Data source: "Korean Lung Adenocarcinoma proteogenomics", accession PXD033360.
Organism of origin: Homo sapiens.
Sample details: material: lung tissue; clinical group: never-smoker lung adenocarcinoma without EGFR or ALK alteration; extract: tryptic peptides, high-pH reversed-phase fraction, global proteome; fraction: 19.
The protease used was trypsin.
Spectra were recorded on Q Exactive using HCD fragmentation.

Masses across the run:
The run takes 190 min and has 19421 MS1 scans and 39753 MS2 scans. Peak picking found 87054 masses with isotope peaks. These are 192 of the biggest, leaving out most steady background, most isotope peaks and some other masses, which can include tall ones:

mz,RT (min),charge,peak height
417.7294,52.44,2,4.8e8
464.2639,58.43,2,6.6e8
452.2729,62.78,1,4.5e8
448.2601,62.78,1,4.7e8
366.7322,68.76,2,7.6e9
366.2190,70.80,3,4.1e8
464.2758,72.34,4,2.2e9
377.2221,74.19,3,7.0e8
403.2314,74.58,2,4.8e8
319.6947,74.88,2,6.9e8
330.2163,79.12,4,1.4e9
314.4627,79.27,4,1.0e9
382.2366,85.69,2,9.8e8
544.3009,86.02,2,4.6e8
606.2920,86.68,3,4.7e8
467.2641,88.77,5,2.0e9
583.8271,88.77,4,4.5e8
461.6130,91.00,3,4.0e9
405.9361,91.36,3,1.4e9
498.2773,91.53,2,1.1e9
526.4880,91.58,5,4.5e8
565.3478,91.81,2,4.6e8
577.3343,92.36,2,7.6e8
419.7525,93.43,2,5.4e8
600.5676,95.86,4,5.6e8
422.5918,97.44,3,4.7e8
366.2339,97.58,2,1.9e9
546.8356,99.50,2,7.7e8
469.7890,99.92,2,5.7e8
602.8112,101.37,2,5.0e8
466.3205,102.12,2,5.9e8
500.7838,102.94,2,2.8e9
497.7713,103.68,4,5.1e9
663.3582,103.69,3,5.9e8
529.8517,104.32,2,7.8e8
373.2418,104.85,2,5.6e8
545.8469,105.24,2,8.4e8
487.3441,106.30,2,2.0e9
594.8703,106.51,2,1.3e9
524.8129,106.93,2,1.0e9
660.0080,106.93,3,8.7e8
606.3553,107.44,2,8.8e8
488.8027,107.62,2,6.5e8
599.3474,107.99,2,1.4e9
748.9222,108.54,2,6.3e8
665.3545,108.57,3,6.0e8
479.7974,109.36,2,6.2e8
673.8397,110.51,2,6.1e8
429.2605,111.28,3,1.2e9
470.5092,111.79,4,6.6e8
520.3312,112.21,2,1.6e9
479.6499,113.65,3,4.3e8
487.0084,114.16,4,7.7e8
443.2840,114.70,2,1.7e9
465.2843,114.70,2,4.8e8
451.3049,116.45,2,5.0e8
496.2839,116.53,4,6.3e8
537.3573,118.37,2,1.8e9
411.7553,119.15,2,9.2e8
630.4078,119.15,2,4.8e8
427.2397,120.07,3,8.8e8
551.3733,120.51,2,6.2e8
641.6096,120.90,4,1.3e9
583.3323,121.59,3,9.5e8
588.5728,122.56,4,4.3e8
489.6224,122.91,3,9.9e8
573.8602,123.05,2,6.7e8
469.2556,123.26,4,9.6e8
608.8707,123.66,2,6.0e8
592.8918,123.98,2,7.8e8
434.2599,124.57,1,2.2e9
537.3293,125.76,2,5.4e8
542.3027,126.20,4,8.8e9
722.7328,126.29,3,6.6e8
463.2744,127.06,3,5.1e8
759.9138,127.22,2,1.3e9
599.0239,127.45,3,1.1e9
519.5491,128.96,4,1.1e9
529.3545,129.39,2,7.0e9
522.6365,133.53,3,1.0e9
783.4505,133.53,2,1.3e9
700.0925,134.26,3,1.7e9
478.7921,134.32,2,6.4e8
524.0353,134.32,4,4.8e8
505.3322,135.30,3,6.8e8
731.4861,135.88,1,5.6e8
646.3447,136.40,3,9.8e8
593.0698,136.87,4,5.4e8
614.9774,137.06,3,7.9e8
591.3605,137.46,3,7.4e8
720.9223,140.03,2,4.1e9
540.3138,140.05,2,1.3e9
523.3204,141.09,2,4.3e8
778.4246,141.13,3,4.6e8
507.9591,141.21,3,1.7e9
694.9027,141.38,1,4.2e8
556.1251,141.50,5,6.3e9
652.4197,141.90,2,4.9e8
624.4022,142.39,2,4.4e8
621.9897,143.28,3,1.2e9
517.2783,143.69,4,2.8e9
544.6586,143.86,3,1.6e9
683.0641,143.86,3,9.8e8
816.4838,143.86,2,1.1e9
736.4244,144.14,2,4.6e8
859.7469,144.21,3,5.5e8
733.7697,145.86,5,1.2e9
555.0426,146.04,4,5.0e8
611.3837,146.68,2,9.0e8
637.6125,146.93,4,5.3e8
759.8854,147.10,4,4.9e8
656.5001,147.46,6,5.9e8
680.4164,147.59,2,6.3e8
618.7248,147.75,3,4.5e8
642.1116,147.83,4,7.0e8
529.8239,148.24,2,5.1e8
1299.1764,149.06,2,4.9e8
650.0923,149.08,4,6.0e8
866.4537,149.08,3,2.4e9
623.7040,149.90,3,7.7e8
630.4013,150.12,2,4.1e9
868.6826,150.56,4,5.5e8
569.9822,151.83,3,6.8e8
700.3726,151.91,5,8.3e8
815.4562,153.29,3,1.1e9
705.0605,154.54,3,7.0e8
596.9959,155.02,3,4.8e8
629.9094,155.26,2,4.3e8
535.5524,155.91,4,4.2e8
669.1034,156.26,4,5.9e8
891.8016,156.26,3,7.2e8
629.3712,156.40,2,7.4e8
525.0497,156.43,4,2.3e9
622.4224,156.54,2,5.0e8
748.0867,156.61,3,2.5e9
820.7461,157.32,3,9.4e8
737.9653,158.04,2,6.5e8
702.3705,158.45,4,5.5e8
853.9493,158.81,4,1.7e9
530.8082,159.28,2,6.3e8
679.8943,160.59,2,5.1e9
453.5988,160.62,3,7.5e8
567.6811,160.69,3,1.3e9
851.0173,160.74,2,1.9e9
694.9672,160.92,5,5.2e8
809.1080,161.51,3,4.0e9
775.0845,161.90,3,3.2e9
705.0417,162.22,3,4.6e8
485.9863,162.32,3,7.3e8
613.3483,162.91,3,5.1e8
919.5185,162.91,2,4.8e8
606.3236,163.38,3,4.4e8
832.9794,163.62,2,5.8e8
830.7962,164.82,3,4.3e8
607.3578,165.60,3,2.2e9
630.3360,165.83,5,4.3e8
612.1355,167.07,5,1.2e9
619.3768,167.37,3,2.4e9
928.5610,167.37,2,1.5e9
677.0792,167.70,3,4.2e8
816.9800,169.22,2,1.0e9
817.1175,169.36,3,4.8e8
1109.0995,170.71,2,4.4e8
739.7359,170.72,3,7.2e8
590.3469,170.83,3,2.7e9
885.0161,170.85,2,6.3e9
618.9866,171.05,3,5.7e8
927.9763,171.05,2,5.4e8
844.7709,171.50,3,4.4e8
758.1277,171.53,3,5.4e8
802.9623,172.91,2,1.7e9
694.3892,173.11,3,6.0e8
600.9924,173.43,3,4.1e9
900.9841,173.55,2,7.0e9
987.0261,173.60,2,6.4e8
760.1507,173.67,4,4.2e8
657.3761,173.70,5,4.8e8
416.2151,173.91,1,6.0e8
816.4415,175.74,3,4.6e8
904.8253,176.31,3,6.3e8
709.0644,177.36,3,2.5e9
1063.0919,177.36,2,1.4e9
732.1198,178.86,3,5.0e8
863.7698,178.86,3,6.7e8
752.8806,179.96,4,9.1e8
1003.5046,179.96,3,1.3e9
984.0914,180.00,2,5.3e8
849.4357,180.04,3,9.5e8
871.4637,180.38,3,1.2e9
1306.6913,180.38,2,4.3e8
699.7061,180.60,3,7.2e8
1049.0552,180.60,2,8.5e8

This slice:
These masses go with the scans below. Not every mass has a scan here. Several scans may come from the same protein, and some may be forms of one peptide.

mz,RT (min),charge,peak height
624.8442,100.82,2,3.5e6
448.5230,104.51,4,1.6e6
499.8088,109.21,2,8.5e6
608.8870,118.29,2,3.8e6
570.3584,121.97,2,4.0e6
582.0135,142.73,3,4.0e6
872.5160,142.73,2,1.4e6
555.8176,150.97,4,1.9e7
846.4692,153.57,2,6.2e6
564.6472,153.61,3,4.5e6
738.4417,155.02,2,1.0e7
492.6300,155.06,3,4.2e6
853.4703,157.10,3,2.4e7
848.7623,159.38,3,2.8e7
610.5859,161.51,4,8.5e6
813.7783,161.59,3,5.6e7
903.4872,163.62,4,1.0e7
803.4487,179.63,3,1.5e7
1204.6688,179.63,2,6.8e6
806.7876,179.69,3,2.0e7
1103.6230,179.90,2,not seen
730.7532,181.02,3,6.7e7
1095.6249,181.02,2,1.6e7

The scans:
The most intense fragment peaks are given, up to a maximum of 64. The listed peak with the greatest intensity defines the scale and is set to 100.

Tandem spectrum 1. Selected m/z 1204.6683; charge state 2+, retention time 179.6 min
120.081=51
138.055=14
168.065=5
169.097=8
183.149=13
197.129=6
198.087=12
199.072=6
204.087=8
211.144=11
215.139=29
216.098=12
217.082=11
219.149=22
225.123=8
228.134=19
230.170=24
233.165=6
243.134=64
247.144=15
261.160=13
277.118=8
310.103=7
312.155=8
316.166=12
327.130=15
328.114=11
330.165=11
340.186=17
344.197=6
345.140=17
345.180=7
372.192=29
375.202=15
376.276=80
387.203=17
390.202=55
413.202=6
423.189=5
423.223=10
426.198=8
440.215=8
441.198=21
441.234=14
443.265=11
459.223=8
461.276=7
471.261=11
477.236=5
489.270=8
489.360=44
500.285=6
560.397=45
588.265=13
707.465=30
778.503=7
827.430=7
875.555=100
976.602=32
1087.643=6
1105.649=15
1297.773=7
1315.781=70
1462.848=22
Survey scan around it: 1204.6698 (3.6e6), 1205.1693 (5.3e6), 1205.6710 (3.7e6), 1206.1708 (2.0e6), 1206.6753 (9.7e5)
Best candidate: ELFVQSEIFPLETPAFAIK(+229.16)
ID confidence: 0.99
Close rivals: nothing close
Protein: GMP synthase [glutamine-hydrolyzing] (GMPS, P49915)
Fragment assignments:
120.081=51 = imm(F)
138.055=14 = ?
168.065=5 = ?
169.097=8 = internal-PA
183.149=13 = internal-PL-CO
197.129=6 = ?
198.087=12 = internal-QS-H2O
199.072=6 = internal-SE-H2O
204.087=8 = ?
211.144=11 = internal-PL
215.139=29 = a2
216.098=12 = internal-QS
217.082=11 = internal-SE
219.149=22 = internal-FV-CO
225.123=8 = b2-H2O
228.134=19 = internal-VQ
230.170=24 = cleaved tag
233.165=6 = internal-LF-CO
243.134=64 = b2
247.144=15 = internal-FV
261.160=13 = internal-LF
277.118=8 = ?
310.103=7 = ?
312.155=8 = internal-SEI-H2O
316.166=12 = internal-PAF
327.130=15 = internal-QSE-H2O
328.114=11 = ?
330.165=11 = internal-SEI
340.186=17 = internal-PLE
344.197=6 = ?
345.140=17 = internal-QSE
345.180=7 = ?
372.192=29 = b3-H2O
375.202=15 = internal-FVQ
376.276=80 = y1
387.203=17 = internal-PAFA
390.202=55 = b3
413.202=6 = ?
423.189=5 = ?
423.223=10 = ?
426.198=8 = ?
440.215=8 = ?
441.198=21 = ?
441.234=14 = internal-PLET
443.265=11 = ?
459.223=8 = ?
461.276=7 = a4
471.261=11 = b4-H2O
477.236=5 = internal-SEIF
489.270=8 = b4
489.360=44 = y2
500.285=6 = internal-PAFAI
560.397=45 = y3
588.265=13 = ?
707.465=30 = y4
778.503=7 = y5
827.430=7 = ?
875.555=100 = y6
976.602=32 = y7
1087.643=6 = y8-H2O
1105.649=15 = y8
1297.773=7 = y10-H2O
1315.781=70 = y10
1462.848=22 = y11

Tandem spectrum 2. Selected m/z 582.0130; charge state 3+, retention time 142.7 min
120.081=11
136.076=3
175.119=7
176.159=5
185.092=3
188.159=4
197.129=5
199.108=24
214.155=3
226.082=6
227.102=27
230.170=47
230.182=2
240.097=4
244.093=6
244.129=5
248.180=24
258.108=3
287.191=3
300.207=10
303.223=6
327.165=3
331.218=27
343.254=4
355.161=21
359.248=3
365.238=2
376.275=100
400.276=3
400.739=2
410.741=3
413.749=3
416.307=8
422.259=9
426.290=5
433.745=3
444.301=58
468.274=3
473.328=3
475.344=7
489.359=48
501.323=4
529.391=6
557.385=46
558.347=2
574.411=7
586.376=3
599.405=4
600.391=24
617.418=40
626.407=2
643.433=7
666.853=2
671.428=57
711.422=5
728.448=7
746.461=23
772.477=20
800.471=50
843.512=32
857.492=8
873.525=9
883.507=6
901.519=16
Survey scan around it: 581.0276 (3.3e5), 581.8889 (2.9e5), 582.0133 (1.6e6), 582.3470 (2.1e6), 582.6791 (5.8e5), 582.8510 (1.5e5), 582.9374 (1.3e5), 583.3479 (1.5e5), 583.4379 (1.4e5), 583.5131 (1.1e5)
Best candidate: (+229.16)-TLLNETPEQIK(+229.16)
ID confidence: 0.99
Close rivals: nothing close
Protein: Prominin-1 (PROM1, O43490)
Fragment assignments:
120.081=11 = ?
136.076=3 = ?
175.119=7 = ?
176.159=5 = ?
185.092=3 = ?
188.159=4 = ?
197.129=5 = ?
199.108=24 = internal-TP
214.155=3 = ?
226.082=6 = internal-NE-H2O
227.102=27 = internal-PE
230.170=47 = cleaved tag
230.182=2 = ?
240.097=4 = internal-EQ-H2O
244.093=6 = internal-NE
244.129=5 = ?
248.180=24 = ?
258.108=3 = internal-EQ
287.191=3 = ?
300.207=10 = ?
303.223=6 = a1
327.165=3 = ?
331.218=27 = b1
343.254=4 = ?
355.161=21 = internal-PEQ
359.248=3 = y1-NH3
365.238=2 = ?
376.275=100 = y1
400.276=3 = ?
400.739=2 = ?
410.741=3 = ?
413.749=3 = y5-NH3++
416.307=8 = a2
422.259=9 = y5++
426.290=5 = b2-H2O
433.745=3 = ?
444.301=58 = b2
468.274=3 = ?
473.328=3 = ?
475.344=7 = ?
489.359=48 = y2
501.323=4 = ?
529.391=6 = a3
557.385=46 = b3
558.347=2 = ?
574.411=7 = ?
586.376=3 = ?
599.405=4 = y3-H2O
600.391=24 = y3-NH3
617.418=40 = y3
626.407=2 = ?
643.433=7 = a4
666.853=2 = ?
671.428=57 = b4
711.422=5 = ?
728.448=7 = y4-H2O
746.461=23 = y4
772.477=20 = a5
800.471=50 = b5
843.512=32 = y5
857.492=8 = ?
873.525=9 = a6
883.507=6 = b6-H2O
901.519=16 = b6

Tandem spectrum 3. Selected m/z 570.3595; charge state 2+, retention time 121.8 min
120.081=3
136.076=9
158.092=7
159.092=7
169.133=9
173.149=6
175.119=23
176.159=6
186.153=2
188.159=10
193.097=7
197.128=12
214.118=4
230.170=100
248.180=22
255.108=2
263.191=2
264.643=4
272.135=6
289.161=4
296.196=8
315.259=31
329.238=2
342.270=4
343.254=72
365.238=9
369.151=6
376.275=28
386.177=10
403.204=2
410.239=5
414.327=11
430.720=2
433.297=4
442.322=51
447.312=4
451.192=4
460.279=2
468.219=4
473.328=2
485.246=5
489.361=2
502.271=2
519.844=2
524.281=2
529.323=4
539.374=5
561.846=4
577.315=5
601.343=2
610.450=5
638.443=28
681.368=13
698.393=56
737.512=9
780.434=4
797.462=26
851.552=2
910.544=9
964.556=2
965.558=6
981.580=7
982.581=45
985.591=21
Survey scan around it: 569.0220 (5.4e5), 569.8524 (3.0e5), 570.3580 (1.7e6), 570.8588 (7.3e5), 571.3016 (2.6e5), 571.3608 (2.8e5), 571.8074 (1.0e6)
Best candidate: (+229.16)-LVPVVNNR
ID confidence: 0.99
Close rivals: nothing close
Protein: Dystroglycan 1 (DAG1, Q14118)
Fragment assignments:
120.081=3 = ?
136.076=9 = ?
158.092=7 = y1-NH3
159.092=7 = ?
169.133=9 = internal-VP-CO
173.149=6 = ?
175.119=23 = y1
176.159=6 = ?
186.153=2 = ?
188.159=10 = ?
193.097=7 = ?
197.128=12 = internal-VP
214.118=4 = internal-VN
230.170=100 = cleaved tag
248.180=22 = ?
255.108=2 = ?
263.191=2 = ?
264.643=4 = ?
272.135=6 = y2-NH3
289.161=4 = y2
296.196=8 = internal-VPV
315.259=31 = a1
329.238=2 = ?
342.270=4 = ?
343.254=72 = b1
365.238=9 = ?
369.151=6 = ?
376.275=28 = ?
386.177=10 = y3-NH3
403.204=2 = y3
410.239=5 = internal-PVVN
414.327=11 = a2
430.720=2 = ?
433.297=4 = ?
442.322=51 = b2
447.312=4 = ?
451.192=4 = ?
460.279=2 = ?
468.219=4 = ?
473.328=2 = ?
485.246=5 = y4-NH3
489.361=2 = ?
502.271=2 = y4
519.844=2 = ?
524.281=2 = internal-PVVNN
529.323=4 = ?
539.374=5 = b3
561.846=4 = precursor-NH3++
577.315=5 = ?
601.343=2 = y5
610.450=5 = a4
638.443=28 = b4
681.368=13 = y6-NH3
698.393=56 = y6
737.512=9 = b5
780.434=4 = y7-NH3
797.462=26 = y7
851.552=2 = b6
910.544=9 = ?
964.556=2 = ?
965.558=6 = ?
981.580=7 = ?
982.581=45 = ?
985.591=21 = ?

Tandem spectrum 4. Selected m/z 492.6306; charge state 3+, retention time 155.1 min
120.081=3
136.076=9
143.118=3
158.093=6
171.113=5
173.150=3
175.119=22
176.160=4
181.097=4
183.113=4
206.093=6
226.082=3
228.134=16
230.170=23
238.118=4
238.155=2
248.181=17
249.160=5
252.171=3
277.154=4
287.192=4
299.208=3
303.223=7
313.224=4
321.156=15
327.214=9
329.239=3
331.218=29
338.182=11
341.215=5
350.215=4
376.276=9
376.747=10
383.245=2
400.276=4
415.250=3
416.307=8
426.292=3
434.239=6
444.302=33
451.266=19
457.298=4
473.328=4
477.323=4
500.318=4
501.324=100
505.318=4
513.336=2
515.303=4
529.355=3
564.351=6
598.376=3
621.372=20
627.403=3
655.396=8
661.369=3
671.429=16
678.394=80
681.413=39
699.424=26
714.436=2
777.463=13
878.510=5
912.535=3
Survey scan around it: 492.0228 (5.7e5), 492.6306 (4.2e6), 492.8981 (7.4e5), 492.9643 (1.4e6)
Best candidate: (+229.16)-TLGPTVGGLLYR
ID confidence: 0.99
Close rivals: nothing close
Protein: Solute carrier family 67 member A1 (SLC67A1, Q96BI1)
Fragment assignments:
120.081=3 = ?
136.076=9 = imm(Y)
143.118=3 = internal-LG-CO
158.093=6 = y1-NH3
171.113=5 = internal-LG
173.150=3 = ?
175.119=22 = y1
176.160=4 = ?
181.097=4 = ?
183.113=4 = ?
206.093=6 = ?
226.082=3 = ?
228.134=16 = internal-GGL
230.170=23 = cleaved tag
238.118=4 = ?
238.155=2 = ?
248.181=17 = ?
249.160=5 = internal-LY-CO
252.171=3 = ?
277.154=4 = internal-LY
287.192=4 = ?
299.208=3 = ?
303.223=7 = a1
313.224=4 = ?
321.156=15 = y2-NH3
327.214=9 = ?
329.239=3 = ?
331.218=29 = b1
338.182=11 = y2
341.215=5 = internal-GGLL
350.215=4 = ?
376.276=9 = ?
376.747=10 = ?
383.245=2 = ?
400.276=4 = ?
415.250=3 = ?
416.307=8 = a2
426.292=3 = b2-H2O
434.239=6 = y3-NH3
444.302=33 = b2
451.266=19 = y3
457.298=4 = ?
473.328=4 = a3
477.323=4 = ?
500.318=4 = ?
501.324=100 = b3
505.318=4 = ?
513.336=2 = ?
515.303=4 = ?
529.355=3 = ?
564.351=6 = y4
598.376=3 = b4
621.372=20 = y5
627.403=3 = ?
655.396=8 = ?
661.369=3 = y6-NH3
671.429=16 = a5
678.394=80 = y6
681.413=39 = b5-H2O
699.424=26 = b5
714.436=2 = ?
777.463=13 = y7
878.510=5 = y8
912.535=3 = b8

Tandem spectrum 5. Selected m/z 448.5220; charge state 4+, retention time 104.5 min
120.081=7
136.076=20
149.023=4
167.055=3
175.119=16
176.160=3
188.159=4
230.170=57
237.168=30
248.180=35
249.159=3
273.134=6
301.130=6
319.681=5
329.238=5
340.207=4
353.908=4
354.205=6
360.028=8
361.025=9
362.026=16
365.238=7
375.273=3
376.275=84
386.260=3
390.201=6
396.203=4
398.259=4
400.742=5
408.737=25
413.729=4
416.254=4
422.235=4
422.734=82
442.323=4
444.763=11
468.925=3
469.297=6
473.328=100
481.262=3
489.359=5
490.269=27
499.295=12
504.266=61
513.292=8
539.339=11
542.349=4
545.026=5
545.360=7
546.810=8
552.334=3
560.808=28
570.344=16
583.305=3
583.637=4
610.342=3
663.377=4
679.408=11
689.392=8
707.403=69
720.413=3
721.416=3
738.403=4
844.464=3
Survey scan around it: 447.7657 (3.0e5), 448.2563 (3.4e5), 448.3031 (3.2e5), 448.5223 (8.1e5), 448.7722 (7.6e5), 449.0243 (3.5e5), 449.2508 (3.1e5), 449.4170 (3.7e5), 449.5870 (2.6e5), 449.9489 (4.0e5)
Best candidate: (+229.16)-PAATHHYLVVPK(+229.16)
ID confidence: 0.99
Close rivals: nothing close
Protein: Adenosine 5'-monophosphoramidase HINT3 (HINT3, Q9NQE9)
Fragment assignments:
120.081=7 = ?
136.076=20 = imm(Y)
149.023=4 = ?
167.055=3 = ?
175.119=16 = ?
176.160=3 = ?
188.159=4 = ?
230.170=57 = cleaved tag
237.168=30 = y2++
248.180=35 = ?
249.159=3 = ?
273.134=6 = internal-HY-CO
301.130=6 = internal-HY
319.681=5 = ?
329.238=5 = ?
340.207=4 = ?
353.908=4 = ?
354.205=6 = b5++
360.028=8 = ?
361.025=9 = ?
362.026=16 = ?
365.238=7 = ?
375.273=3 = ?
376.275=84 = y1
386.260=3 = ?
390.201=6 = ?
396.203=4 = ?
398.259=4 = b2
400.742=5 = ?
408.737=25 = ?
413.729=4 = b6-H2O++
416.254=4 = ?
422.235=4 = ?
422.734=82 = b6++
442.323=4 = ?
444.763=11 = ?
468.925=3 = ?
469.297=6 = b3
473.328=100 = y2
481.262=3 = ?
489.359=5 = ?
490.269=27 = ?
499.295=12 = ?
504.266=61 = b7++
513.292=8 = ?
539.339=11 = ?
542.349=4 = a4
545.026=5 = ?
545.360=7 = ?
546.810=8 = ?
552.334=3 = b4-H2O
560.808=28 = b8++
570.344=16 = b4
583.305=3 = ?
583.637=4 = ?
610.342=3 = b9++
663.377=4 = ?
679.408=11 = a5
689.392=8 = b5-H2O
707.403=69 = b5
720.413=3 = ?
721.416=3 = ?
738.403=4 = ?
844.464=3 = b6

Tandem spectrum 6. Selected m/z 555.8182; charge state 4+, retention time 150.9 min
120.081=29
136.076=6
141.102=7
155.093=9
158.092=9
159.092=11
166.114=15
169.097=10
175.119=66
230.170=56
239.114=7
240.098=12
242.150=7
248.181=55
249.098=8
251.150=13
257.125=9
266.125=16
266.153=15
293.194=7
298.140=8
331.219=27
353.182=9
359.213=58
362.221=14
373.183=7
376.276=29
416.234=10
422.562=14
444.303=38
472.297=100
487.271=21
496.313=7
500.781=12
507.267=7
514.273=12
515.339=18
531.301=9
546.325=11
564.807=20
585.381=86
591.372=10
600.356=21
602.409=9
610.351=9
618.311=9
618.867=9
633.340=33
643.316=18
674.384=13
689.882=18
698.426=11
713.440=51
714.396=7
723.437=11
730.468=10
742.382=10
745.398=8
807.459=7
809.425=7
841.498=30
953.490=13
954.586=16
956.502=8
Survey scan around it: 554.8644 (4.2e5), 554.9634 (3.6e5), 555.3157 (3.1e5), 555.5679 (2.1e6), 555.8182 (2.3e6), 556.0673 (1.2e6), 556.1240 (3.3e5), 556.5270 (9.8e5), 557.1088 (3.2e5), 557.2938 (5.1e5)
Best candidate: (+229.16)-EILQQLHQQLVEAERR as its M+1 isotope
ID confidence: 0.99
Close rivals: nothing close
Protein: LisH domain-containing protein ARMC9 (ARMC9, Q7Z3E5)
Fragment assignments:
120.081=29 = ?
136.076=6 = ?
141.102=7 = ?
155.093=9 = ?
158.092=9 = y1-NH3
159.092=11 = ?
166.114=15 = y2++
169.097=10 = ?
175.119=66 = y1
230.170=56 = cleaved tag
239.114=7 = ?
240.098=12 = ?
242.150=7 = internal-LQ
248.181=55 = ?
249.098=8 = ?
251.150=13 = internal-LH
257.125=9 = internal-QQ
266.125=16 = internal-HQ
266.153=15 = y4++
293.194=7 = ?
298.140=8 = ?
331.219=27 = y2
353.182=9 = ?
359.213=58 = b1
362.221=14 = ?
373.183=7 = ?
376.276=29 = ?
416.234=10 = ?
422.562=14 = y10+++
444.303=38 = a2
472.297=100 = b2
487.271=21 = ?
496.313=7 = ?
500.781=12 = y8++
507.267=7 = internal-QQLH
514.273=12 = y4-NH3
515.339=18 = ?
531.301=9 = y4
546.325=11 = b7++
564.807=20 = y9++
585.381=86 = b3
591.372=10 = ?
600.356=21 = ?
602.409=9 = ?
610.351=9 = b8++
618.311=9 = ?
618.867=9 = ?
633.340=33 = y10++
643.316=18 = y5-NH3
674.384=13 = b9++
689.882=18 = y11++
698.426=11 = ?
713.440=51 = b4
714.396=7 = ?
723.437=11 = ?
730.468=10 = ?
742.382=10 = y6-NH3
745.398=8 = y12-NH3++
807.459=7 = ?
809.425=7 = y13-NH3++
841.498=30 = b5
953.490=13 = ?
954.586=16 = b6
956.502=8 = ?

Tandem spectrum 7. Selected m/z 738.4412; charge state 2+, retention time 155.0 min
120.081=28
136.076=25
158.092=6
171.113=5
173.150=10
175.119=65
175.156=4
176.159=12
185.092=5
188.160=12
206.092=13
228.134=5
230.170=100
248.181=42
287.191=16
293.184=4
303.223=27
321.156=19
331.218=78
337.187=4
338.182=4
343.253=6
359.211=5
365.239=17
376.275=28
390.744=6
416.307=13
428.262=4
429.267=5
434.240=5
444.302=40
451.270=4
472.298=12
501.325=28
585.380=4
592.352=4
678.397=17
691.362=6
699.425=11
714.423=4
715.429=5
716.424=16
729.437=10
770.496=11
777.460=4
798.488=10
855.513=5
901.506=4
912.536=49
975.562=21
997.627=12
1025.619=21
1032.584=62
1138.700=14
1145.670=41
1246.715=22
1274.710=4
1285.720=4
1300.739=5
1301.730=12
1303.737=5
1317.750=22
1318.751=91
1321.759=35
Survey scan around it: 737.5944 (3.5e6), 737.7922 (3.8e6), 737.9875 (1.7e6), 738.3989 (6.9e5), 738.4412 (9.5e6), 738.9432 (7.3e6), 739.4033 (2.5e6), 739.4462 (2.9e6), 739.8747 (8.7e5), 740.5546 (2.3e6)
Same neutral mass as scan 4, at another charge and at about the same time. Recurring here: scan 4's b3, b5, b8, y1, y2, y3, y6 and y7.
Best candidate: (+229.16)-TLGPTVGGLLYR
ID confidence: 0.99
Close rivals: nothing close
Protein: Solute carrier family 67 member A1 (SLC67A1, Q96BI1)
Fragment assignments:
120.081=28 = ?
136.076=25 = imm(Y)
158.092=6 = y1-NH3
171.113=5 = internal-LG
173.150=10 = ?
175.119=65 = y1
175.156=4 = ?
176.159=12 = ?
185.092=5 = ?
188.160=12 = ?
206.092=13 = ?
228.134=5 = internal-GGL
230.170=100 = cleaved tag
248.181=42 = ?
287.191=16 = ?
293.184=4 = ?
303.223=27 = a1
321.156=19 = y2-NH3
331.218=78 = b1
337.187=4 = ?
338.182=4 = y2
343.253=6 = ?
359.211=5 = ?
365.239=17 = ?
376.275=28 = ?
390.744=6 = ?
416.307=13 = a2
428.262=4 = ?
429.267=5 = ?
434.240=5 = y3-NH3
444.302=40 = b2
451.270=4 = y3
472.298=12 = ?
501.325=28 = b3
585.380=4 = ?
592.352=4 = ?
678.397=17 = y6
691.362=6 = ?
699.425=11 = b5
714.423=4 = ?
715.429=5 = ?
716.424=16 = ?
729.437=10 = precursor-H2O++
770.496=11 = a6
777.460=4 = y7
798.488=10 = b6
855.513=5 = b7
901.506=4 = ?
912.536=49 = b8
975.562=21 = y9
997.627=12 = a9
1025.619=21 = b9
1032.584=62 = y10
1138.700=14 = b10
1145.670=41 = y11
1246.715=22 = ?
1274.710=4 = ?
1285.720=4 = ?
1300.739=5 = ?
1301.730=12 = ?
1303.737=5 = ?
1317.750=22 = ?
1318.751=91 = ?
1321.759=35 = ?

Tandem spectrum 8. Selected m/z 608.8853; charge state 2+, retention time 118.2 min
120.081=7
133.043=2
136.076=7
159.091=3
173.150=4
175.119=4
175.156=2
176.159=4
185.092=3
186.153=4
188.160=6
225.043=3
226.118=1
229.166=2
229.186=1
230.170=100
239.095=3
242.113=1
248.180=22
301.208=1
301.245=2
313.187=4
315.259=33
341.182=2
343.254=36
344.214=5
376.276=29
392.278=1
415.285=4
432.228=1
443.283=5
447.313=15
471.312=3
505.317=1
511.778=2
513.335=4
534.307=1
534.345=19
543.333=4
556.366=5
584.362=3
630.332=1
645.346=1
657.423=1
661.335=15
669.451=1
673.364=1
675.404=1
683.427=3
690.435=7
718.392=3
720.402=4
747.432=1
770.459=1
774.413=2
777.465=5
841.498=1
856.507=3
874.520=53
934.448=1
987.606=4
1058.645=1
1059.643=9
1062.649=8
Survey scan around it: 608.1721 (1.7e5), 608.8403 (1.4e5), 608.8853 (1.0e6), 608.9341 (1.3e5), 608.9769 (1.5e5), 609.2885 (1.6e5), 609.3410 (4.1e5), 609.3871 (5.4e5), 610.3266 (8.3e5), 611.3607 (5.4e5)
Best candidate: (+229.16)-LPSGVSAK(+229.16)
ID confidence: 0.99
Close rivals: nothing close
Protein: RRP12-like protein (RRP12, Q5JTH9)
Fragment assignments:
120.081=7 = ?
133.043=2 = ?
136.076=7 = ?
159.091=3 = ?
173.150=4 = ?
175.119=4 = ?
175.156=2 = ?
176.159=4 = ?
185.092=3 = internal-PS
186.153=4 = ?
188.160=6 = ?
225.043=3 = ?
226.118=1 = ?
229.166=2 = ?
229.186=1 = ?
230.170=100 = cleaved tag
239.095=3 = ?
242.113=1 = internal-PSG
248.180=22 = ?
301.208=1 = ?
301.245=2 = ?
313.187=4 = ?
315.259=33 = a1
341.182=2 = internal-PSGV
343.254=36 = b1
344.214=5 = ?
376.276=29 = y1
392.278=1 = ?
415.285=4 = ?
432.228=1 = ?
443.283=5 = ?
447.313=15 = y2
471.312=3 = ?
505.317=1 = ?
511.778=2 = ?
513.335=4 = ?
534.307=1 = ?
534.345=19 = y3
543.333=4 = ?
556.366=5 = a4
584.362=3 = b4
630.332=1 = ?
645.346=1 = ?
657.423=1 = ?
661.335=15 = ?
669.451=1 = ?
673.364=1 = ?
675.404=1 = ?
683.427=3 = b5
690.435=7 = y5
718.392=3 = ?
720.402=4 = ?
747.432=1 = ?
770.459=1 = b6
774.413=2 = ?
777.465=5 = y6
841.498=1 = b7
856.507=3 = y7-H2O
874.520=53 = y7
934.448=1 = ?
987.606=4 = ?
1058.645=1 = ?
1059.643=9 = ?
1062.649=8 = ?

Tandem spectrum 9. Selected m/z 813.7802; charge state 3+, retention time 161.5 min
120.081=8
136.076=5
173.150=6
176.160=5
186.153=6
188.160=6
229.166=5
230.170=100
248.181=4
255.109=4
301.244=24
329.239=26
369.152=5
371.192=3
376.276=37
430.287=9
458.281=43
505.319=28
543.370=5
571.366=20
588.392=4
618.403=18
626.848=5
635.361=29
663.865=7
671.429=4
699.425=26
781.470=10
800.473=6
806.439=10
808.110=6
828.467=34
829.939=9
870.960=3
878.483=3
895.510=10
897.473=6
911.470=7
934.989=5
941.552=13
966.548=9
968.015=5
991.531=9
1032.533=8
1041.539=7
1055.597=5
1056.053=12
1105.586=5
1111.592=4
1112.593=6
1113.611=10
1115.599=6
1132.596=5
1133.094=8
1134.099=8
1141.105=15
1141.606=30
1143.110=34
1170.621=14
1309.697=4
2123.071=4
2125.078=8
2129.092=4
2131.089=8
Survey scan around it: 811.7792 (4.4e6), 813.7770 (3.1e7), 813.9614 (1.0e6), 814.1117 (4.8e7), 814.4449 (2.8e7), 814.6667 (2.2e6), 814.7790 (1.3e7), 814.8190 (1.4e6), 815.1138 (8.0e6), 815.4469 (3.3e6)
Best candidate: (+229.16)-VELQELNDRFANYIEK(+229.16)
ID confidence: 0.99
Close rivals: nothing close
Protein: Desmin (DES, P17661)
Fragment assignments:
120.081=8 = imm(F)
136.076=5 = imm(Y)
173.150=6 = ?
176.160=5 = ?
186.153=6 = ?
188.160=6 = ?
229.166=5 = ?
230.170=100 = cleaved tag
248.181=4 = ?
255.109=4 = ?
301.244=24 = a1
329.239=26 = b1
369.152=5 = ?
371.192=3 = internal-ELQ
376.276=37 = y1
430.287=9 = a2
458.281=43 = b2
505.319=28 = y2
543.370=5 = a3
571.366=20 = b3
588.392=4 = ?
618.403=18 = y3
626.848=5 = y8-NH3++
635.361=29 = y8++
663.865=7 = b9++
671.429=4 = a4
699.425=26 = b4
781.470=10 = y4
800.473=6 = a5
806.439=10 = y11++
808.110=6 = precursor-NH3+++
828.467=34 = b5
829.939=9 = b12++
870.960=3 = y12++
878.483=3 = y5-NH3
895.510=10 = y5
897.473=6 = ?
911.470=7 = b13++
934.989=5 = y13++
941.552=13 = b6
966.548=9 = y6
968.015=5 = b14++
991.531=9 = y14++
1032.533=8 = b15++
1041.539=7 = ?
1055.597=5 = b7
1056.053=12 = y15++
1105.586=5 = ?
1111.592=4 = ?
1112.593=6 = ?
1113.611=10 = y7
1115.599=6 = ?
1132.596=5 = ?
1133.094=8 = ?
1134.099=8 = ?
1141.105=15 = ?
1141.606=30 = ?
1143.110=34 = ?
1170.621=14 = b8
1309.697=4 = b9-NH3
2123.071=4 = ?
2125.078=8 = ?
2129.092=4 = ?
2131.089=8 = ?

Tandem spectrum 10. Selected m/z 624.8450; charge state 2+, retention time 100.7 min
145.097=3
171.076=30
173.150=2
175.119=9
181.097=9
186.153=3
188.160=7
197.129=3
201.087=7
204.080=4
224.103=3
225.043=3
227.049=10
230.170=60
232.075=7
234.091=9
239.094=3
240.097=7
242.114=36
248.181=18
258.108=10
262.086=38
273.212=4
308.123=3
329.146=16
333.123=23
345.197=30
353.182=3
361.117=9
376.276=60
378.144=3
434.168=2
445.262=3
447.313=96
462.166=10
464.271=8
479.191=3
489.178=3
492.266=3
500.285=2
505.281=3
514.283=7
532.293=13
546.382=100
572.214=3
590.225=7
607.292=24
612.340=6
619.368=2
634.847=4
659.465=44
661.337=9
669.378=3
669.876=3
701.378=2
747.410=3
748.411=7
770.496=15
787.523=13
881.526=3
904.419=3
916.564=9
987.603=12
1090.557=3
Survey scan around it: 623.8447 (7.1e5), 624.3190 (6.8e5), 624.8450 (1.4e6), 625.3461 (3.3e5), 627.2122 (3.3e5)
Best candidate: TC(+57.02)AEQIVAK(+229.16)
ID confidence: 0.99
Close rivals: nothing close
Protein: Rho guanine nucleotide exchange factor 12 (ARHGEF12, Q9NZN5)
Fragment assignments:
145.097=3 = ?
171.076=30 = ?
173.150=2 = ?
175.119=9 = ?
181.097=9 = ?
186.153=3 = ?
188.160=7 = ?
197.129=3 = ?
201.087=7 = internal-AE
204.080=4 = internal-C(+57.02)A-CO
224.103=3 = ?
225.043=3 = ?
227.049=10 = ?
230.170=60 = cleaved tag
232.075=7 = internal-C(+57.02)A
234.091=9 = a2
239.094=3 = ?
240.097=7 = internal-EQ-H2O
242.114=36 = ?
248.181=18 = ?
258.108=10 = internal-EQ
262.086=38 = b2
273.212=4 = ?
308.123=3 = ?
329.146=16 = internal-AEQ
333.123=23 = b3
345.197=30 = ?
353.182=3 = ?
361.117=9 = internal-C(+57.02)AE
376.276=60 = y1
378.144=3 = ?
434.168=2 = a4
445.262=3 = ?
447.313=96 = y2
462.166=10 = b4
464.271=8 = ?
479.191=3 = ?
489.178=3 = internal-C(+57.02)AEQ
492.266=3 = ?
500.285=2 = ?
505.281=3 = ?
514.283=7 = ?
532.293=13 = ?
546.382=100 = y3
572.214=3 = b5-H2O
590.225=7 = b5
607.292=24 = ?
612.340=6 = ?
619.368=2 = ?
634.847=4 = ?
659.465=44 = y4
661.337=9 = ?
669.378=3 = ?
669.876=3 = ?
701.378=2 = ?
747.410=3 = ?
748.411=7 = ?
770.496=15 = y5-NH3
787.523=13 = y5
881.526=3 = ?
904.419=3 = ?
916.564=9 = y6
987.603=12 = y7
1090.557=3 = ?

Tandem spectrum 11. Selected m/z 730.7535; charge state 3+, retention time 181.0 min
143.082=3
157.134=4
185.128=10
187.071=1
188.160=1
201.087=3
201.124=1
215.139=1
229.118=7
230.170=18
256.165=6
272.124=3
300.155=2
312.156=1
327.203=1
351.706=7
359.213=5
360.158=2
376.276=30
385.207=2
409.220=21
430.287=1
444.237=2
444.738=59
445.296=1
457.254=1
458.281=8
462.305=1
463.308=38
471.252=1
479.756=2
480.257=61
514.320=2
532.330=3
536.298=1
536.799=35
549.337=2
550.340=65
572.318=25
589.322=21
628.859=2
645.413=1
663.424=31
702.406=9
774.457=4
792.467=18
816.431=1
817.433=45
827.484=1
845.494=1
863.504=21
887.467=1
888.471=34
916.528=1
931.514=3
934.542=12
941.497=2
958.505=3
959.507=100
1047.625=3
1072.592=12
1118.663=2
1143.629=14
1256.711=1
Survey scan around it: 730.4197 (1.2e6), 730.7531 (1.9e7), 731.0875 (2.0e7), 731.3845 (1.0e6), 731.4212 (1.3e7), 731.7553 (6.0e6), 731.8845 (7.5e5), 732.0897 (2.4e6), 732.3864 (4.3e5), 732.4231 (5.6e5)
Best candidate: (+229.16)-EVMLDAALALAAEISSK(+229.16)
ID confidence: 0.99
Close rivals: nothing close
Protein: Delta(3,5)-Delta(2,4)-dienoyl-CoA isomerase, mitochondrial (ECH1, Q13011)
Fragment assignments:
143.082=3 = internal-AA
157.134=4 = internal-AL-CO
185.128=10 = internal-AL
187.071=1 = internal-DA
188.160=1 = ?
201.087=3 = internal-AE
201.124=1 = internal-IS
215.139=1 = ?
229.118=7 = internal-LD
230.170=18 = cleaved tag
256.165=6 = internal-AAL
272.124=3 = internal-AAE
300.155=2 = internal-LDA
312.156=1 = ?
327.203=1 = internal-AALA
351.706=7 = ?
359.213=5 = b1
360.158=2 = internal-MLD
376.276=30 = y1
385.207=2 = internal-LAAE
409.220=21 = ?
430.287=1 = a2
444.237=2 = ?
444.738=59 = ?
445.296=1 = y2-H2O
457.254=1 = ?
458.281=8 = b2
462.305=1 = ?
463.308=38 = y2
471.252=1 = ?
479.756=2 = ?
480.257=61 = ?
514.320=2 = ?
532.330=3 = y3-H2O
536.298=1 = ?
536.799=35 = ?
549.337=2 = ?
550.340=65 = y3
572.318=25 = ?
589.322=21 = b3
628.859=2 = ?
645.413=1 = y4-H2O
663.424=31 = y4
702.406=9 = b4
774.457=4 = y5-H2O
792.467=18 = y5
816.431=1 = ?
817.433=45 = b5
827.484=1 = ?
845.494=1 = y6-H2O
863.504=21 = y6
887.467=1 = ?
888.471=34 = b6
916.528=1 = y16++
931.514=3 = a7
934.542=12 = y7
941.497=2 = b7-H2O
958.505=3 = ?
959.507=100 = b7
1047.625=3 = y8
1072.592=12 = b8
1118.663=2 = y9
1143.629=14 = b9
1256.711=1 = b10

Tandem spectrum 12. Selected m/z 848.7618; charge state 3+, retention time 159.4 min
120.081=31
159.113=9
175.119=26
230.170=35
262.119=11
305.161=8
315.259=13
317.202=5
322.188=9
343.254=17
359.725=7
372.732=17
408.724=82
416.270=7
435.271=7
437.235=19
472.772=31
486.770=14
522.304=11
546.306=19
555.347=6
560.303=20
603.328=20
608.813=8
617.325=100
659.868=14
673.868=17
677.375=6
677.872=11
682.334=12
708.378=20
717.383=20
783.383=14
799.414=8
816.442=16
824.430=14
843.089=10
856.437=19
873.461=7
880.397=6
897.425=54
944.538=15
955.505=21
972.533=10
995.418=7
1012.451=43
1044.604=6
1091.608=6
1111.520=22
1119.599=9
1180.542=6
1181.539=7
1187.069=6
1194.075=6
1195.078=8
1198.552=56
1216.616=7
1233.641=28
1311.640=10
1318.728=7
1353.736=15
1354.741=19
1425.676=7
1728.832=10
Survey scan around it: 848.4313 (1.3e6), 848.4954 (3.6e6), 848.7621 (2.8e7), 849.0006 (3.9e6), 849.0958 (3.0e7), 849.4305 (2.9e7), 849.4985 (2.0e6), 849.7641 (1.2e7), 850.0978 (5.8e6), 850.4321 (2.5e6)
Best candidate: (+229.16)-SVREDGVFNISVDNTC(+57.02)SLFR
ID confidence: 0.99
Close rivals: nothing close
Protein: GMP synthase [glutamine-hydrolyzing] (GMPS, P49915)
Fragment assignments:
120.081=31 = imm(F)
159.113=9 = ?
175.119=26 = y1
230.170=35 = cleaved tag
262.119=11 = internal-FN
305.161=8 = y2-NH3
315.259=13 = ?
317.202=5 = b1
322.188=9 = y2
343.254=17 = ?
359.725=7 = ?
372.732=17 = ?
408.724=82 = b5++
416.270=7 = b2
435.271=7 = y3
437.235=19 = b6++
472.772=31 = ?
486.770=14 = b7++
522.304=11 = y4
546.306=19 = ?
555.347=6 = b3-NH3
560.303=20 = b8++
603.328=20 = ?
608.813=8 = b9-NH3++
617.325=100 = b9++
659.868=14 = ?
673.868=17 = b10++
677.375=6 = ?
677.872=11 = ?
682.334=12 = y5
708.378=20 = b11-H2O++
717.383=20 = b11++
783.383=14 = y6
799.414=8 = b5-NH3
816.442=16 = b5
824.430=14 = b13++
843.089=10 = precursor-NH3+++
856.437=19 = b6-NH3
873.461=7 = b6
880.397=6 = y7-NH3
897.425=54 = y7
944.538=15 = a7
955.505=21 = b7-NH3
972.533=10 = b7
995.418=7 = y8-NH3
1012.451=43 = y8
1044.604=6 = ?
1091.608=6 = a8
1111.520=22 = y9
1119.599=9 = b8
1180.542=6 = y10-H2O
1181.539=7 = y10-H2O isotope
1187.069=6 = ?
1194.075=6 = ?
1195.078=8 = ?
1198.552=56 = y10
1216.616=7 = b9-NH3
1233.641=28 = b9
1311.640=10 = y11
1318.728=7 = ?
1353.736=15 = ?
1354.741=19 = ?
1425.676=7 = y12
1728.832=10 = y15

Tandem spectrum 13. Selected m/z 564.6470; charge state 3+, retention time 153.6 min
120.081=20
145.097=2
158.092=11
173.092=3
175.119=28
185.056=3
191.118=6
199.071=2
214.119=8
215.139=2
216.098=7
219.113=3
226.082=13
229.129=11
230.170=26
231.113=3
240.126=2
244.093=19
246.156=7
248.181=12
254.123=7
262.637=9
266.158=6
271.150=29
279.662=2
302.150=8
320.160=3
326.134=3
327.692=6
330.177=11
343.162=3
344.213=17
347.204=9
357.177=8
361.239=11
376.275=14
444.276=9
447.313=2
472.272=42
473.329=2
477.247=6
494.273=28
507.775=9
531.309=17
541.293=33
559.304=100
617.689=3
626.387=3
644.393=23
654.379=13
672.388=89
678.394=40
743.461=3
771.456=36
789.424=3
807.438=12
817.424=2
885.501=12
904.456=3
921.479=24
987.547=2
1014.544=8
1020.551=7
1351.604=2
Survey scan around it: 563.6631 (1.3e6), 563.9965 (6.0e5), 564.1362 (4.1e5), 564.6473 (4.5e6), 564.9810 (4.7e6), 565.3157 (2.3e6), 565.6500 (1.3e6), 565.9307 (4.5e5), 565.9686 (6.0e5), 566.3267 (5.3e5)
Best candidate: (+229.16)-NQSLVNELAFTAR
ID confidence: 0.99
Close rivals: nothing close
Protein: Delta(3,5)-Delta(2,4)-dienoyl-CoA isomerase, mitochondrial (ECH1, Q13011)
Fragment assignments:
120.081=20 = imm(F)
145.097=2 = internal-TA-CO
158.092=11 = y1-NH3
173.092=3 = internal-TA
175.119=28 = y1
185.056=3 = ?
191.118=6 = internal-AF-CO
199.071=2 = ?
214.119=8 = internal-VN
215.139=2 = ?
216.098=7 = internal-QS
219.113=3 = internal-AF
226.082=13 = internal-NE-H2O
229.129=11 = y2-NH3
230.170=26 = cleaved tag
231.113=3 = ?
240.126=2 = ?
244.093=19 = internal-NE
246.156=7 = y2
248.181=12 = ?
254.123=7 = ?
262.637=9 = ?
266.158=6 = ?
271.150=29 = ?
279.662=2 = ?
302.150=8 = internal-AFT-H2O
320.160=3 = internal-AFT
326.134=3 = ?
327.692=6 = ?
330.177=11 = y3-NH3
343.162=3 = internal-VNE
344.213=17 = b1
347.204=9 = y3
357.177=8 = internal-NEL
361.239=11 = ?
376.275=14 = ?
444.276=9 = a2
447.313=2 = ?
472.272=42 = b2
473.329=2 = ?
477.247=6 = y4-NH3
494.273=28 = y4
507.775=9 = ?
531.309=17 = a3
541.293=33 = b3-H2O
559.304=100 = b3
617.689=3 = ?
626.387=3 = ?
644.393=23 = a4
654.379=13 = b4-H2O
672.388=89 = b4
678.394=40 = y6
743.461=3 = a5
771.456=36 = b5
789.424=3 = y7-H2O
807.438=12 = y7
817.424=2 = ?
885.501=12 = b6
904.456=3 = y8-NH3
921.479=24 = y8
987.547=2 = ?
1014.544=8 = b7
1020.551=7 = y9
1351.604=2 = ?

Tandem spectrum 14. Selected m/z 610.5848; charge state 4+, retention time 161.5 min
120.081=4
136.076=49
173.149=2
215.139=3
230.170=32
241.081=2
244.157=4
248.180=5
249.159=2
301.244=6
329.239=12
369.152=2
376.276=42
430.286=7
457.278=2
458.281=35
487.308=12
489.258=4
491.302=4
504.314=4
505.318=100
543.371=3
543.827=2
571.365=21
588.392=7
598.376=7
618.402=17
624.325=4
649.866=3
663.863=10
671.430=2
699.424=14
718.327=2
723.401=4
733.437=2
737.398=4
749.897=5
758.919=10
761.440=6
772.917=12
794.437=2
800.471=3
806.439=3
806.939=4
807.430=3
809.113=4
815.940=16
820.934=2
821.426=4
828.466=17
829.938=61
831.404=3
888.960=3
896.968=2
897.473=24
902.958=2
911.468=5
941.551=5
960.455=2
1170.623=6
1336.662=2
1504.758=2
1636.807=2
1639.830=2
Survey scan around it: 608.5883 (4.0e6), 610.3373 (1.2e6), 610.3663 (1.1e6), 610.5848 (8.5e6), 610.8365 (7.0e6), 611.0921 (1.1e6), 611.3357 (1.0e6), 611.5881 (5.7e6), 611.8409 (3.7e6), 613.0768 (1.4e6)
The same neutral mass as scan 9, at another charge and at about the same time. Recurring here: that scan's b8, b9++, b12++, b13++, y1, y2, y3 and y11++.
Best candidate: (+229.16)-VELQELNDRFANYIEK(+229.16)
ID confidence: 0.99
Close rivals: nothing close
Protein: Desmin (DES, P17661)
Fragment assignments:
120.081=4 = imm(F)
136.076=49 = imm(Y)
173.149=2 = ?
215.139=3 = ?
230.170=32 = cleaved tag
241.081=2 = ?
244.157=4 = y2-H2O++
248.180=5 = ?
249.159=2 = ?
301.244=6 = a1
329.239=12 = b1
369.152=2 = ?
376.276=42 = y1
430.286=7 = a2
457.278=2 = ?
458.281=35 = b2
487.308=12 = y2-H2O
489.258=4 = internal-RFAN
491.302=4 = ?
504.314=4 = ?
505.318=100 = y2
543.371=3 = a3
543.827=2 = ?
571.365=21 = b3
588.392=7 = ?
598.376=7 = ?
618.402=17 = y3
624.325=4 = ?
649.866=3 = ?
663.863=10 = b9++
671.430=2 = a4
699.424=14 = b4
718.327=2 = ?
723.401=4 = ?
733.437=2 = ?
737.398=4 = b10++
749.897=5 = y10++
758.919=10 = ?
761.440=6 = ?
772.917=12 = b11++
794.437=2 = ?
800.471=3 = a5
806.439=3 = y11++
806.939=4 = y11++ isotope
807.430=3 = ?
809.113=4 = ?
815.940=16 = ?
820.934=2 = b12-H2O++
821.426=4 = b12-NH3++
828.466=17 = b5
829.938=61 = b12++
831.404=3 = ?
888.960=3 = ?
896.968=2 = ?
897.473=24 = ?
902.958=2 = b13-NH3++
911.468=5 = b13++
941.551=5 = b6
960.455=2 = ?
1170.623=6 = b8
1336.662=2 = ?
1504.758=2 = ?
1636.807=2 = ?
1639.830=2 = ?

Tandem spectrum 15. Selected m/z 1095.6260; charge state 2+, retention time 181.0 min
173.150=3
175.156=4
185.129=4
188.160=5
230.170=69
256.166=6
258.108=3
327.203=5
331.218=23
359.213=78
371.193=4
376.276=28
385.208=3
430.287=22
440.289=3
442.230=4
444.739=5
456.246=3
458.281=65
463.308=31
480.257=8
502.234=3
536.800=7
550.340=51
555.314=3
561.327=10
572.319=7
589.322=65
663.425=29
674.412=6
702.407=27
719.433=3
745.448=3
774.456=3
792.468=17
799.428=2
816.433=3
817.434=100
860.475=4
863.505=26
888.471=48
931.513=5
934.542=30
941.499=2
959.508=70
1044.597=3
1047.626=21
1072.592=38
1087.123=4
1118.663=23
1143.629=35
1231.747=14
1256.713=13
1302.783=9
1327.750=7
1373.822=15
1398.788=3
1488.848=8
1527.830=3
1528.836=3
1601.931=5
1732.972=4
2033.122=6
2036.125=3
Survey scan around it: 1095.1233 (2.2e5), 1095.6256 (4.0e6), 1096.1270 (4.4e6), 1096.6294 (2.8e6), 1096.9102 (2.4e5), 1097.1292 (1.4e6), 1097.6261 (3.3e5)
Same neutral mass as scan 11, in a different charge state and at about the same time. Shared peaks include that scan's y2, y3, y4, y5, y6, y7, y8 and y9.
Best candidate: (+229.16)-EVMLDAALALAAEISSK(+229.16)
ID confidence: 0.99
Close rivals: nothing close
Protein: Delta(3,5)-Delta(2,4)-dienoyl-CoA isomerase, mitochondrial (ECH1, Q13011)
Fragment assignments:
173.150=3 = ?
175.156=4 = ?
185.129=4 = internal-AL
188.160=5 = ?
230.170=69 = cleaved tag
256.166=6 = internal-AAL
258.108=3 = internal-DAA
327.203=5 = internal-AALA
331.218=23 = a1
359.213=78 = b1
371.193=4 = internal-LDAA
376.276=28 = y1
385.208=3 = internal-LAAE
430.287=22 = a2
440.289=3 = ?
442.230=4 = ?
444.739=5 = ?
456.246=3 = ?
458.281=65 = b2
463.308=31 = y2
480.257=8 = ?
502.234=3 = ?
536.800=7 = ?
550.340=51 = y3
555.314=3 = ?
561.327=10 = a3
572.319=7 = ?
589.322=65 = b3
663.425=29 = y4
674.412=6 = a4
702.407=27 = b4
719.433=3 = ?
745.448=3 = ?
774.456=3 = y5-H2O
792.468=17 = y5
799.428=2 = b5-H2O
816.433=3 = ?
817.434=100 = b5
860.475=4 = a6
863.505=26 = y6
888.471=48 = b6
931.513=5 = a7
934.542=30 = y7
941.499=2 = b7-H2O
959.508=70 = b7
1044.597=3 = a8
1047.626=21 = y8
1072.592=38 = b8
1087.123=4 = precursor-NH3++
1118.663=23 = y9
1143.629=35 = b9
1231.747=14 = y10
1256.713=13 = b10
1302.783=9 = y11
1327.750=7 = b11
1373.822=15 = y12
1398.788=3 = b12
1488.848=8 = y13
1527.830=3 = b13
1528.836=3 = b13 isotope
1601.931=5 = y14
1732.972=4 = y15
2033.122=6 = ?
2036.125=3 = ?

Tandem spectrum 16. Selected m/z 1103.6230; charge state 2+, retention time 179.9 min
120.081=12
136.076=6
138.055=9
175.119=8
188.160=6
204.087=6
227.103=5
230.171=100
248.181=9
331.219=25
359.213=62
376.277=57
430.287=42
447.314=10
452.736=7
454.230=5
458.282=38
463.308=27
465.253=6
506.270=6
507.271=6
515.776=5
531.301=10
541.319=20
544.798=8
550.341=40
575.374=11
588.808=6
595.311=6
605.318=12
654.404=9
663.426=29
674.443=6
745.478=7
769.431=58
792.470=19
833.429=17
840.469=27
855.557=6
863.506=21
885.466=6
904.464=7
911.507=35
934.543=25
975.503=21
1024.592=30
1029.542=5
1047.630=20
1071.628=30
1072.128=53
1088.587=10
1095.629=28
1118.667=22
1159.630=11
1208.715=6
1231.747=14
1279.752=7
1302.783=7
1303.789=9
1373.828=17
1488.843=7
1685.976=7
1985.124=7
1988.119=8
Against scan 11, this peptide measures about 15.99 Da heavier. Recurring here: that scan's y2, y3, y4, y5, y6, y7, y8 and y9. Moved by the same mass: scan 11's b3 to 605.318, b5 to 833.429, b6 to 904.464, b7 to 975.503, b8 to 1088.587.
Best candidate: (+229.16)-EVM(+15.99)LDAALALAAEISSK(+229.16)
ID confidence: 0.99
Close rivals: nothing close
Protein: Delta(3,5)-Delta(2,4)-dienoyl-CoA isomerase, mitochondrial (ECH1, Q13011)
Fragment assignments:
120.081=12 = ?
136.076=6 = ?
138.055=9 = ?
175.119=8 = ?
188.160=6 = ?
204.087=6 = ?
227.103=5 = ?
230.171=100 = cleaved tag
248.181=9 = ?
331.219=25 = a1
359.213=62 = b1
376.277=57 = y1
430.287=42 = a2
447.314=10 = ?
452.736=7 = ?
454.230=5 = ?
458.282=38 = b2
463.308=27 = y2
465.253=6 = ?
506.270=6 = ?
507.271=6 = ?
515.776=5 = ?
531.301=10 = ?
541.319=20 = b3-CH4SO
544.798=8 = ?
550.341=40 = y3
575.374=11 = ?
588.808=6 = ?
595.311=6 = ?
605.318=12 = b3
654.404=9 = b4-CH4SO
663.426=29 = y4
674.443=6 = ?
745.478=7 = ?
769.431=58 = b5-CH4SO
792.470=19 = y5
833.429=17 = b5
840.469=27 = b6-CH4SO
855.557=6 = ?
863.506=21 = y6
885.466=6 = ?
904.464=7 = b6
911.507=35 = b7-CH4SO
934.543=25 = y7
975.503=21 = b7
1024.592=30 = b8-CH4SO
1029.542=5 = ?
1047.630=20 = y8
1071.628=30 = precursor-CH4SO++
1072.128=53 = precursor-CH4SO++ isotope
1088.587=10 = b8
1095.629=28 = b9-CH4SO
1118.667=22 = y9
1159.630=11 = b9
1208.715=6 = b10-CH4SO
1231.747=14 = y10
1279.752=7 = b11-CH4SO
1302.783=7 = y11
1303.789=9 = y11 isotope
1373.828=17 = y12
1488.843=7 = y13
1685.976=7 = ?
1985.124=7 = ?
1988.119=8 = ?

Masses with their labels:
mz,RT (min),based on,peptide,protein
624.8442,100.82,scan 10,TC(+57.02)AEQIVAK(+229.16),ARHGEF12
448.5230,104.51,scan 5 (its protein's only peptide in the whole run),(+229.16)-PAATHHYLVVPK(+229.16),HINT3 (rests on one peptide)
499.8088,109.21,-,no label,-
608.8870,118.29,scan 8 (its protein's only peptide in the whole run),(+229.16)-LPSGVSAK(+229.16),RRP12 (rests on one peptide)
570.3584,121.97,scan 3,(+229.16)-LVPVVNNR,DAG1
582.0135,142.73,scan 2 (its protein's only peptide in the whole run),(+229.16)-TLLNETPEQIK(+229.16),PROM1 (rests on one peptide)
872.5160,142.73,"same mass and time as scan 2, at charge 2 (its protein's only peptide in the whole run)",(+229.16)-TLLNETPEQIK(+229.16),PROM1 (rests on one peptide)
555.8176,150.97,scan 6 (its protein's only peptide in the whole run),(+229.16)-EILQQLHQQLVEAERR as its M+1 isotope,ARMC9 (rests on one peptide)
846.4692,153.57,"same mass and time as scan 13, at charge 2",(+229.16)-NQSLVNELAFTAR,ECH1
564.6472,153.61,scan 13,(+229.16)-NQSLVNELAFTAR,ECH1
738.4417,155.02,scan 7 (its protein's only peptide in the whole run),(+229.16)-TLGPTVGGLLYR,SLC67A1 (rests on one peptide)
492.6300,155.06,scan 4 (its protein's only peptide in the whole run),(+229.16)-TLGPTVGGLLYR,SLC67A1 (rests on one peptide)
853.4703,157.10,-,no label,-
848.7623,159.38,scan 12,(+229.16)-SVREDGVFNISVDNTC(+57.02)SLFR,GMPS
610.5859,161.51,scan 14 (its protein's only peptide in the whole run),(+229.16)-VELQELNDRFANYIEK(+229.16),DES (rests on one peptide)
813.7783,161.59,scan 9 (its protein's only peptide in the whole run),(+229.16)-VELQELNDRFANYIEK(+229.16),DES (rests on one peptide)
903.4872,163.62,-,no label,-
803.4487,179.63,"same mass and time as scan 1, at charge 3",ELFVQSEIFPLETPAFAIK(+229.16),GMPS
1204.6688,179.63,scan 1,ELFVQSEIFPLETPAFAIK(+229.16),GMPS
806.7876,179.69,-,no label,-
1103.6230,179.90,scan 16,(+229.16)-EVM(+15.99)LDAALALAAEISSK(+229.16),ECH1
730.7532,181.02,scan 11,(+229.16)-EVMLDAALALAAEISSK(+229.16),ECH1
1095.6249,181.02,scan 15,(+229.16)-EVMLDAALALAAEISSK(+229.16),ECH1

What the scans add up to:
- Scans 1 and 12: 2 peptides of GMP synthase [glutamine-hydrolyzing] (GMPS, P49915). These scans cover residues 47-65 and 122-141 of its 693 residues.
- Scans 11, 13, 15 and 16: 2 peptides of Delta(3,5)-Delta(2,4)-dienoyl-CoA isomerase, mitochondrial (ECH1, Q13011). These scans cover residues 218-230 and 251-267 of its 328 residues.